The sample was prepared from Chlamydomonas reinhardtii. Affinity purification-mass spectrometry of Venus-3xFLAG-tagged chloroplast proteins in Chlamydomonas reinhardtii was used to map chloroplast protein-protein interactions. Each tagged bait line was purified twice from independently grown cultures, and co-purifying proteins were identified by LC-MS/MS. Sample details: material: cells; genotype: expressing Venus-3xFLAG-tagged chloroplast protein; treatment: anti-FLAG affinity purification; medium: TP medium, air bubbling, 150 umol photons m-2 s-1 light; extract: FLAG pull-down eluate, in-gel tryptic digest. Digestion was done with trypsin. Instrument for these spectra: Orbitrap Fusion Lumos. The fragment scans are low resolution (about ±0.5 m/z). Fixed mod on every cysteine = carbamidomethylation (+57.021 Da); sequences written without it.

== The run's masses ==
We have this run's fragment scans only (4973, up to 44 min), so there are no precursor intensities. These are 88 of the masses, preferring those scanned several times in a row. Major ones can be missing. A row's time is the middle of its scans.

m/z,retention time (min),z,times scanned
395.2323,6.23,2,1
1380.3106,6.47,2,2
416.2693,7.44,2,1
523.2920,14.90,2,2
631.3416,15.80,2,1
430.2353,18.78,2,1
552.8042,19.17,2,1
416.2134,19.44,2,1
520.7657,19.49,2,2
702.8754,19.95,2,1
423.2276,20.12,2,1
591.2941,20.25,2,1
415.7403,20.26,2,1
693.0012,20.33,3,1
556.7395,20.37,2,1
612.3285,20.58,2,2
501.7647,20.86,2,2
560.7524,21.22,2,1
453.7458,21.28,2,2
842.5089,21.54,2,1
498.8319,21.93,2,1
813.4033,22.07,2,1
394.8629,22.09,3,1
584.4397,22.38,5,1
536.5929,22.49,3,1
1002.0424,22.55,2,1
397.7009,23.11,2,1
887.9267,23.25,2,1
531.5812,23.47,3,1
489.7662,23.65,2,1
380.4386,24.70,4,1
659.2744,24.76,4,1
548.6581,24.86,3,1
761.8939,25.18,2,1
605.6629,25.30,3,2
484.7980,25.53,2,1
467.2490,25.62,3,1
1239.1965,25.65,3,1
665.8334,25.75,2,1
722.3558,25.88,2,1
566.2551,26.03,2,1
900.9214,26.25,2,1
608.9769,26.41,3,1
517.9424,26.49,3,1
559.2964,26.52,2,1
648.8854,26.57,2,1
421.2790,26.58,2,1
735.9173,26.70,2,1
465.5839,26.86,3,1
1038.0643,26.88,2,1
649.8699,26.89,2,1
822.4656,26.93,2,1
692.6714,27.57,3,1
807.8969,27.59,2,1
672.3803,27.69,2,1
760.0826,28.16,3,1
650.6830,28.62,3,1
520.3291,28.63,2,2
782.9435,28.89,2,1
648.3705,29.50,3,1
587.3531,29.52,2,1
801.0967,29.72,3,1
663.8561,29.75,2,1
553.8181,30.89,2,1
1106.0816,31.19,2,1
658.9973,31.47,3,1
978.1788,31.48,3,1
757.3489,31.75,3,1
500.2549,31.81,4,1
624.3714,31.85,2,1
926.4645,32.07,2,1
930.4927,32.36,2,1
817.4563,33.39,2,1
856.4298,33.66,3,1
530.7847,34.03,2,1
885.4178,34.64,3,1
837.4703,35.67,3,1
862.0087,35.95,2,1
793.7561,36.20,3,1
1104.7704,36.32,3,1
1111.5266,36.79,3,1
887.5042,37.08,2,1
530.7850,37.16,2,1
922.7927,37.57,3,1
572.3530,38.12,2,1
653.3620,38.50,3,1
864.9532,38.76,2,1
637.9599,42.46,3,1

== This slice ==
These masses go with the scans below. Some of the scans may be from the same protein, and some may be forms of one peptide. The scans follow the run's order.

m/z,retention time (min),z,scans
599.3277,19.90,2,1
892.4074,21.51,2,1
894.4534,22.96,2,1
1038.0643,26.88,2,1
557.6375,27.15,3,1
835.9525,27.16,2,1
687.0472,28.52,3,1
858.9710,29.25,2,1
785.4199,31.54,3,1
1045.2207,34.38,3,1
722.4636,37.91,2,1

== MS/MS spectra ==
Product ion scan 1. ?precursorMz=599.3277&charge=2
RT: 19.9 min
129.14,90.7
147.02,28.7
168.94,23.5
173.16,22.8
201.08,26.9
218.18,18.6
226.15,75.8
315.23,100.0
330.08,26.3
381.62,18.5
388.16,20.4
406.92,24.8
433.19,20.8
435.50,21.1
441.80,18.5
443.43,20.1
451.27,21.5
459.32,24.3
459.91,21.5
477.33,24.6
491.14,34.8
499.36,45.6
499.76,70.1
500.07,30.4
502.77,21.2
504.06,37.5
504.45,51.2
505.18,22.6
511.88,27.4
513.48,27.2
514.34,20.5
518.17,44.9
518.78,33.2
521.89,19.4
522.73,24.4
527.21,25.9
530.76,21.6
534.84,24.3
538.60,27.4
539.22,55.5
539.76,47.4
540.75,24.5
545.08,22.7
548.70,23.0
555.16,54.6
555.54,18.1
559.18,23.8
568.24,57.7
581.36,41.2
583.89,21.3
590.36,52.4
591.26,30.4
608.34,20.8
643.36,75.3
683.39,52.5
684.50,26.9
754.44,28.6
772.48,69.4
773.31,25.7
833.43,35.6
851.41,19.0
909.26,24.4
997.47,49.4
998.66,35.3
Annotated peaks: y1-H2O at 129.14, y1 at 147.02, a2 at 173.16, b2 at 201.08, y2 at 218.18, y3 at 315.23, y4 at 443.43, y9++ at 499.36, y10++ at 534.84, b5 at 555.16, parent-H2O++ at 590.36, y6 at 643.36, y7-H2O at 754.44, y7 at 772.48, y7 13C at 773.31, y9 at 997.47, y9 13C at 998.66
First choice: EAPKEEAKPAK 0.99
Protein: Hyaluronan/mRNA-binding protein domain-containing protein (CHLRE_09g393358v5, A8J087)

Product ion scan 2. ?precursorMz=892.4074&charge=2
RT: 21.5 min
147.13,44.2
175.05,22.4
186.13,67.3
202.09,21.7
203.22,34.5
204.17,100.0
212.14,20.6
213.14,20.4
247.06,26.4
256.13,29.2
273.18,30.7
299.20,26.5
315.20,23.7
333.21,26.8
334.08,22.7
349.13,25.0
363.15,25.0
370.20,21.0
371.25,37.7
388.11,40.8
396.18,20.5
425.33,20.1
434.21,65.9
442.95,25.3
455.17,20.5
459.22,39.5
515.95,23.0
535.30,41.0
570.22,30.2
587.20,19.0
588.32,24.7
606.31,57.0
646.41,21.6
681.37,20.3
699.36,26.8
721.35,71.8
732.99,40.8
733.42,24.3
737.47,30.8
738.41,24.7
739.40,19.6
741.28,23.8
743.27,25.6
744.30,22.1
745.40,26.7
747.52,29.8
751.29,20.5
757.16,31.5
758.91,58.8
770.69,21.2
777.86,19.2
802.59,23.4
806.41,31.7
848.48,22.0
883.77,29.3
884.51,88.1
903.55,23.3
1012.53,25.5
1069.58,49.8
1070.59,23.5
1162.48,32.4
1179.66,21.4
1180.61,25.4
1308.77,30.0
Annotated peaks: y1 at 147.13, b2 at 186.13, y2 at 204.17, b3-NH3 at 256.13, b3 at 273.18, y3-H2O at 315.20, y3 at 333.21, b4-H2O at 370.20, b4 at 388.11, y4 at 434.21, y8++ at 442.95, b5 at 459.22, y5 at 535.30, b6-NH3 at 570.22, b6 at 587.20, y6-H2O at 588.32, y6 at 606.31, y7 at 721.35, y14-H2O++ at 747.52, y8 at 884.51, y9 at 1012.53, y10 at 1069.58, y10 13C at 1070.59, y11-NH3 at 1180.61
First choice: ANSDAQQGKYDATTEGK 0.99
Protein: Fructose-bisphosphate aldolase 1, chloroplastic (ALDCHL, Q42690)

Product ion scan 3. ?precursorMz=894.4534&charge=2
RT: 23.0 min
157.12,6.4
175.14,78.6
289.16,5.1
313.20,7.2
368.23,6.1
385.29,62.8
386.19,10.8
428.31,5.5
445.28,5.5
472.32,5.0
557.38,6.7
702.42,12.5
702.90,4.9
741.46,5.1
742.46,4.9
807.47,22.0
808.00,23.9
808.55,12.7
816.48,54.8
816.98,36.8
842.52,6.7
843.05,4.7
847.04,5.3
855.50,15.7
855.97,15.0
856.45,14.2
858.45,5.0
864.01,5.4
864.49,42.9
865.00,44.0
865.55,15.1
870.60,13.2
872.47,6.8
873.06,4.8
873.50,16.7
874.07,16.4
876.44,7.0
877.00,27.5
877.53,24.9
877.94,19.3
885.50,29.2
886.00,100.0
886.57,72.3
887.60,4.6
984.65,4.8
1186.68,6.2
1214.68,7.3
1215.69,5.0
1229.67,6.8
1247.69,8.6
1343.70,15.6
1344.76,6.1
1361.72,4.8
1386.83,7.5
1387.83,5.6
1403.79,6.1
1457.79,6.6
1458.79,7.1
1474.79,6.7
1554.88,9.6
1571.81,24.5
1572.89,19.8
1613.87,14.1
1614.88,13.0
Annotated peaks: y1-H2O at 157.12, y1 at 175.14, y2-H2O at 313.20, b3-NH3 at 368.23, b3 at 385.29, b3 13C at 386.19, y3-NH3 at 428.31, y3 at 445.28, b4 at 472.32, y12++ at 702.42, b7 at 741.46, b14++ or y14-H2O++ at 807.47, y14++ at 816.48, a8 at 842.52, b8 at 870.60, parent-H2O++ at 885.50, b9 at 984.65, b11 at 1214.68, b11 13C at 1215.69, b12 at 1343.70, b12 13C at 1344.76, y12-NH3 at 1386.83, y12-NH3 13C at 1387.83, y12 at 1403.79, b13 at 1457.79, b13 13C at 1458.79, b14 at 1613.87, b14 13C at 1614.88
First choice: RLDSIGVENTEENRR 0.99
Protein: Fructose-bisphosphate aldolase 1, chloroplastic (ALDCHL, Q42690)

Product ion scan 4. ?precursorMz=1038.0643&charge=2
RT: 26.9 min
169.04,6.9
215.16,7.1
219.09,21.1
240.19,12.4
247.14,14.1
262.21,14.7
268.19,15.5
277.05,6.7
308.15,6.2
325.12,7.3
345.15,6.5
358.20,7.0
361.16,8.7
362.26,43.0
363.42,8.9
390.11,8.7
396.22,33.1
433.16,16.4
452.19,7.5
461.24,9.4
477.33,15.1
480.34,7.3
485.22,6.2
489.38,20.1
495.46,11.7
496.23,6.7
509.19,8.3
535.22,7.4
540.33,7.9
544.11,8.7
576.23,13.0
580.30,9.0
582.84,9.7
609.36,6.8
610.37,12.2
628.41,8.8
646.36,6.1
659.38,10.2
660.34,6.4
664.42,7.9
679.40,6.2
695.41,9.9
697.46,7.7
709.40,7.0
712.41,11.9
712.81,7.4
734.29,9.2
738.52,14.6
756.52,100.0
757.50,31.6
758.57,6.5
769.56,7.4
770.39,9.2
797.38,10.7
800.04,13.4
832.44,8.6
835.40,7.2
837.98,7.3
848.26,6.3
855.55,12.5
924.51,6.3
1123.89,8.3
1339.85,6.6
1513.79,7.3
Annotated peaks: a2 at 219.09, b2 at 247.14, y2 at 262.21, b3-NH3 at 345.15, y3 at 361.16, b3 at 362.26, b3 13C at 363.42, b4 at 461.24, y4 at 489.38, a5 at 580.30, y6 at 659.38, y7-H2O at 738.52, y7 at 756.52, y7 13C at 757.50, y8 at 855.55, y12 at 1339.85
First choice: FVDVM(ox)KEQNIVPGIKVDK 0.99
Protein: Fructose-bisphosphate aldolase 1, chloroplastic (ALDCHL, Q42690)

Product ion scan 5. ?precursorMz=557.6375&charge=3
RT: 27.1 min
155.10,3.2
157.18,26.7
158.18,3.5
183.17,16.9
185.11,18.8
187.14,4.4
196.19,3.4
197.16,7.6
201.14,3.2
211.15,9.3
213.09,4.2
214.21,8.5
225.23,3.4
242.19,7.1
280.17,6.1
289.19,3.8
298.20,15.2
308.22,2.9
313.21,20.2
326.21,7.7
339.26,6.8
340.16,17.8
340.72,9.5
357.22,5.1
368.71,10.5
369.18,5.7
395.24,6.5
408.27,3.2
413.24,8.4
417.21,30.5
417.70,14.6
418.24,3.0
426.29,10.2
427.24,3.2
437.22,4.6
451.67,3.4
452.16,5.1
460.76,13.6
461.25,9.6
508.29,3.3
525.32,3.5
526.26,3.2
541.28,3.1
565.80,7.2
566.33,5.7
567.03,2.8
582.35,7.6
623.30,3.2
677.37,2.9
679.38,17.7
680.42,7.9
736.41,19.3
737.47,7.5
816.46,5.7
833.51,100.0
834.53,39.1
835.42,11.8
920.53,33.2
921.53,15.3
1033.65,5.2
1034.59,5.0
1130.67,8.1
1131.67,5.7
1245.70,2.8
Annotated peaks: a2 or y1-H2O at 157.18, b2 at 185.11, y2 at 289.19, b3 at 313.21, y6++ at 340.16, y7++ at 368.71, y8++ at 417.21, b4 or y3 at 426.29, y9++ at 460.76, y4 at 525.32, b5 at 541.28, y11++ at 565.80, y5 at 582.35, y6 at 679.38, y6 13C at 680.42, y7 at 736.41, y7 13C at 737.47, y8-NH3 at 816.46, y8 at 833.51, y8 13C at 834.53, y9 at 920.53, y9 13C at 921.53, y10 at 1033.65, y11 at 1130.67, y11 13C at 1131.67
First choice: ALQIDPLSPGPGVHNR 0.99
Protein: PsbD mRNA maturation factor Nac2, chloroplastic (NAC2, Q9LEM8)

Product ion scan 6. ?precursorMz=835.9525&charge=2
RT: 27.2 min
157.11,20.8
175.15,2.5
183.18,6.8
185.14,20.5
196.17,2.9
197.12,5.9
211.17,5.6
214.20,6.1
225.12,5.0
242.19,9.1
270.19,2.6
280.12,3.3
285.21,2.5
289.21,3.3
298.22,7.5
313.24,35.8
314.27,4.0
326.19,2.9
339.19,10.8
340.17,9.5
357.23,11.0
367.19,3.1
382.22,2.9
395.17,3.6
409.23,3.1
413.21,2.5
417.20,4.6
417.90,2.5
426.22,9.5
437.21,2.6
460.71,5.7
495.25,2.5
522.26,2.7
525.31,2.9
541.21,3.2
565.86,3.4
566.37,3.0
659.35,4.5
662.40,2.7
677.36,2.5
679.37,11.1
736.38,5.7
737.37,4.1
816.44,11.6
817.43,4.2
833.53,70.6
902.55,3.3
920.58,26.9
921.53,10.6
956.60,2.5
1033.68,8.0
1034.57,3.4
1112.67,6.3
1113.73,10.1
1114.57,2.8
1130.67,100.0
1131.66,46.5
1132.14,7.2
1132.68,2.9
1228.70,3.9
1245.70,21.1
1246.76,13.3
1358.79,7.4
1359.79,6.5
Same neutral mass as scan 5, at another charge and at about the same time. Recurring here: that scan's y4, y6, y7, y8, y9, y10, y11 and y11++.
Annotated peaks: a2 or y1-H2O at 157.11, y1 at 175.15, b2 at 185.14, a3 at 285.21, y2 at 289.21, b3 at 313.24, y3 at 426.22, y4 at 525.31, b5 at 541.21, y11++ at 565.86, y6-NH3 at 662.40, y6 at 679.37, y7 at 736.38, y8-NH3 at 816.44, y8-NH3 13C at 817.43, y8 at 833.53, y9-H2O at 902.55, y9 at 920.58, y9 13C at 921.53, y10 at 1033.68, y10 13C at 1034.57, y11-H2O at 1112.67, y11-NH3 at 1113.73, y11-NH3 13C at 1114.57, y11 at 1130.67, y11 13C at 1131.66, y12 or b13 at 1245.70, y13 at 1358.79, y13 13C at 1359.79
First choice: ALQIDPLSPGPGVHNR 0.99
Protein: PsbD mRNA maturation factor Nac2, chloroplastic (NAC2, Q9LEM8)

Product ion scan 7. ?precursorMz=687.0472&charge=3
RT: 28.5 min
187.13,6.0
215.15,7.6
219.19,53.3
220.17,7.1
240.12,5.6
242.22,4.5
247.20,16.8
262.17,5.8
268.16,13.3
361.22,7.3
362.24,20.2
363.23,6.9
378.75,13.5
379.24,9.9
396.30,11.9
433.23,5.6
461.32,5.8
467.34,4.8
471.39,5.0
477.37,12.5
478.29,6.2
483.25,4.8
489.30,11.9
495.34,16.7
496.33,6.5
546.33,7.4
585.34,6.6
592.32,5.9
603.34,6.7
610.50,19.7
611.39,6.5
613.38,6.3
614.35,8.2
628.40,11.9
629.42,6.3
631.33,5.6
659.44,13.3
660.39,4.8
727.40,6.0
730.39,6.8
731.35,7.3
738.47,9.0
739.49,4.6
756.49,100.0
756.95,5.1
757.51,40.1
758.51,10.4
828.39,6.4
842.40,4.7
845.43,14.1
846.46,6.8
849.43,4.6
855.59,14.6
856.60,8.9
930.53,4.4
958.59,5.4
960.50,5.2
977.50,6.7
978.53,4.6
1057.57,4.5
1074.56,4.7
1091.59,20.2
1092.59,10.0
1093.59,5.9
Relative to scan 4, the neutral mass is about 15.99 Da lighter. Shared peaks include scan 4's b2, b3, b4, y2, y3, y6, y7 and y8.
Annotated peaks: a2 at 219.19, b2 at 247.20, y2 at 262.17, y3 at 361.22, b3 at 362.24, b3 13C at 363.23, y7++ at 378.75, b4 at 461.32, y4-H2O at 471.39, y4 or b8++ at 489.30, b9++ at 546.33, b5 at 592.32, y6 at 659.44, y6 13C at 660.39, y7-H2O at 738.47, y7 at 756.49, b7 at 849.43, y8 at 855.59, y8 13C at 856.60, b8-NH3 at 960.50, b8 at 977.50, b8 13C at 978.53, b9-NH3 at 1074.56, b9 at 1091.59, b9 13C at 1092.59
First choice: FVDVMKEQNIVPGIKVDK 0.99
Protein: Fructose-bisphosphate aldolase 1, chloroplastic (ALDCHL, Q42690)

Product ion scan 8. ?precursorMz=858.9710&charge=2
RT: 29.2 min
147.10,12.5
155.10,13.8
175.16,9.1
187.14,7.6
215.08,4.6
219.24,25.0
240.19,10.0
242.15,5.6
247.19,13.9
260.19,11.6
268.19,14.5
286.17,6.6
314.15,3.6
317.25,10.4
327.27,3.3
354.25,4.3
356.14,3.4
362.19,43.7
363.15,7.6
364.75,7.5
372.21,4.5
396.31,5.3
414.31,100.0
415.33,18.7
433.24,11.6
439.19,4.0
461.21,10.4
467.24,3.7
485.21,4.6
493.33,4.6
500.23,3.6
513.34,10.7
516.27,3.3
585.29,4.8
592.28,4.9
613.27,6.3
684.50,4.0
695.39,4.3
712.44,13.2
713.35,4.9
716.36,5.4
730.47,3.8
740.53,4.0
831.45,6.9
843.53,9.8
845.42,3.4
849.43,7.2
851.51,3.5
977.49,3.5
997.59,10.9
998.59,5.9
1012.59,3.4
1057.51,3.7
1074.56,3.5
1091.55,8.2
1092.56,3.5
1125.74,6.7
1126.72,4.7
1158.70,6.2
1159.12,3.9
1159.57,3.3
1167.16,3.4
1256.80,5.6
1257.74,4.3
Against scan 7, this peptide measures about 342.19 Da lighter. Shared peaks include that scan's b2, b3, b4, b5, b7, b8 and b9. Shifted by that mass: scan 7's y6 to 317.25 (y3 here), y7 to 414.31 (y4 here), y8 to 513.34 (y5 here).
Annotated peaks: y1 at 147.10, a2 at 219.24, y2-H2O at 242.15, b2 at 247.19, y2 at 260.19, y3 at 317.25, b3 at 362.19, b3 13C at 363.15, y4-H2O at 396.31, y4 at 414.31, y4 13C at 415.33, a4 at 433.24, b4 at 461.21, y5 at 513.34, b5 at 592.28, y7 at 740.53, b7-H2O at 831.45, b7 at 849.43, y8-NH3 at 851.51, b8 at 977.49, y9 at 997.59, y9 13C at 998.59, b9-NH3 at 1074.56, b9 at 1091.55, b9 13C at 1092.56, y10 at 1125.74, y10 13C at 1126.72, y11 at 1256.80, y11 13C at 1257.74
First choice: FVDVMKEQNIVPGIK 0.99
Protein: Fructose-bisphosphate aldolase 1, chloroplastic (ALDCHL, Q42690)

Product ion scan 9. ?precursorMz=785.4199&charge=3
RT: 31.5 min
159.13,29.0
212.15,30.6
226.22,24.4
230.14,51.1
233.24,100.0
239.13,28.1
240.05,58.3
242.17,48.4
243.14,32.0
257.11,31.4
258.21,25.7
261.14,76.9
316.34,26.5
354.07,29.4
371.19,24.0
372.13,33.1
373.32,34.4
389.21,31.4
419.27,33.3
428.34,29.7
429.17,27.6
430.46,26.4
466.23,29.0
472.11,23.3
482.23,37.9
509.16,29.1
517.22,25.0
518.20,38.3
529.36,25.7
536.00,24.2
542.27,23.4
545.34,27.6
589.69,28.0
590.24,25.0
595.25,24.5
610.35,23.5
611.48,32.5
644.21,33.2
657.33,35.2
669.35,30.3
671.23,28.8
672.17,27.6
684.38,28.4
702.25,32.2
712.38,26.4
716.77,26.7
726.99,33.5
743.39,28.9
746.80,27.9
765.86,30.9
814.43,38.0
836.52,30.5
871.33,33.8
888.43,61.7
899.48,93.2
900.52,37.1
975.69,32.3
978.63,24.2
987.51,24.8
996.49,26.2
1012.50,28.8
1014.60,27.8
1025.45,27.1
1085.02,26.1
Annotated peaks: nothing assigned
First choice: no reliable match

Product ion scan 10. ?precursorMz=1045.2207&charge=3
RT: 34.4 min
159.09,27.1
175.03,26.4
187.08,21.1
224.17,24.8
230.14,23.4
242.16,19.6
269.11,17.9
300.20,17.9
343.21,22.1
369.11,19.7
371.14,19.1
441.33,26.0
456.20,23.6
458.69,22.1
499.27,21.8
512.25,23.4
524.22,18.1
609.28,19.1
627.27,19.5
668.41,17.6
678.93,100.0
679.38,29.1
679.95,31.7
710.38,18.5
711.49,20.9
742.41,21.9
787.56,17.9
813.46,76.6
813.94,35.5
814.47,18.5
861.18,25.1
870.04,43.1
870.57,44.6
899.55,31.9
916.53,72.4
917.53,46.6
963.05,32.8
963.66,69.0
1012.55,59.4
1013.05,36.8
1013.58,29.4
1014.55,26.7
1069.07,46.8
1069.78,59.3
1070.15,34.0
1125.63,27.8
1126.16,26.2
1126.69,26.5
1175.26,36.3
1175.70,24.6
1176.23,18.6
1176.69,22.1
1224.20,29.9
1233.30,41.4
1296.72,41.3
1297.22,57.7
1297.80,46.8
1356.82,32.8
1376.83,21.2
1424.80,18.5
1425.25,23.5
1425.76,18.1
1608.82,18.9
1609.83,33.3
Annotated peaks: b2 at 159.09, y1 at 175.03, b3 at 230.14, b4-H2O at 269.11, b8++ at 300.20, y8++ at 458.69, b12++ at 499.27, b7-H2O at 524.22, y12++ at 678.93, y7 at 787.56, y15++ at 813.46, y16-H2O++ at 861.18, y16++ at 870.04, y8 at 916.53, y8 13C at 917.53, y18++ at 963.05, y19++ at 1012.55, y20++ at 1069.07, y21++ at 1125.63, y22++ at 1175.26, y25++ at 1296.72, y12 at 1356.82, y15-NH3 at 1608.82
First choice: SAAGPSAGADVILVGELPGDVLLDESVGNVRR 0.90
Protein: PsbD mRNA maturation factor Nac2, chloroplastic (NAC2, Q9LEM8)

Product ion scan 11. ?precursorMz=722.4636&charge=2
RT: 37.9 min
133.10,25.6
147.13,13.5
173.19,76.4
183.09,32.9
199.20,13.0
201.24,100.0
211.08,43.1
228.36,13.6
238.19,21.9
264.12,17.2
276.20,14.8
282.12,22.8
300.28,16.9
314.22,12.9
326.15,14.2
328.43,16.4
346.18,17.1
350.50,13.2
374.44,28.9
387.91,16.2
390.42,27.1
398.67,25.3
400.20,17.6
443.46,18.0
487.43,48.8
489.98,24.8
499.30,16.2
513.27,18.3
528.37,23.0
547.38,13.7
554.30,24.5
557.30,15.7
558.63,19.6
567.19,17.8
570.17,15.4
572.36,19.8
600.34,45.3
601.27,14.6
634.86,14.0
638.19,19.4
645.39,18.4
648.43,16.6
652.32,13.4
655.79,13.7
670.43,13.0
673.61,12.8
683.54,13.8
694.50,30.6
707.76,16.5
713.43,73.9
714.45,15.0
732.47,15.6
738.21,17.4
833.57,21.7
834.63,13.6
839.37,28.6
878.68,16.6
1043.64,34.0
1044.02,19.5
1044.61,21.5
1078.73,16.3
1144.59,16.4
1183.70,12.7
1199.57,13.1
Annotated peaks: y1 at 147.13, a2 at 173.19, b2-H2O at 183.09, b2 at 201.24, b3-H2O at 282.12, b3 at 300.28, y3-NH3 at 314.22, y5 at 557.30, y6 at 670.43, parent-H2O++ at 713.43, y7 at 833.57, y7 13C at 834.63, y9 at 1043.64
First choice: SLVTPLYLLILAK 0.70
Protein: DNA-directed RNA polymerase subunit (rpoC1, A0A218N8D6), if the peptide is right

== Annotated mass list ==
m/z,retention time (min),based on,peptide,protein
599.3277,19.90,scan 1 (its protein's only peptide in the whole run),EAPKEEAKPAK,Hyaluronan/mRNA-binding protein domain-containing protein (A8J087) (rests on one peptide)
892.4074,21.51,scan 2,ANSDAQQGKYDATTEGK,ALDCHL
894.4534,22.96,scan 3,RLDSIGVENTEENRR,ALDCHL
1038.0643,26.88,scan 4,FVDVM(ox)KEQNIVPGIKVDK,ALDCHL
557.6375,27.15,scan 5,ALQIDPLSPGPGVHNR,NAC2
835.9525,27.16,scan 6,ALQIDPLSPGPGVHNR,NAC2
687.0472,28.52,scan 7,FVDVMKEQNIVPGIKVDK,ALDCHL
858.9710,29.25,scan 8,FVDVMKEQNIVPGIK,ALDCHL
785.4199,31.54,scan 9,unknown,-
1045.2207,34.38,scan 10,SAAGPSAGADVILVGELPGDVLLDESVGNVRR,NAC2
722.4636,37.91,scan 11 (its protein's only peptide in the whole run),SLVTPLYLLILAK (uncertain),"rpoC1, if the peptide is right (rests on one peptide)"

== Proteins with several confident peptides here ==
- Scans 2, 3, 4, 7 and 8: 4 peptides of Fructose-bisphosphate aldolase 1, chloroplastic (ALDCHL, Q42690). These scans cover residues 61-75, 111-128 and 348-364 of its 377 residues.
- Scans 5, 6 and 10: 2 peptides of PsbD mRNA maturation factor Nac2, chloroplastic (NAC2, Q9LEM8). These scans cover residues 356-387 and 1079-1094 of its 1385 residues.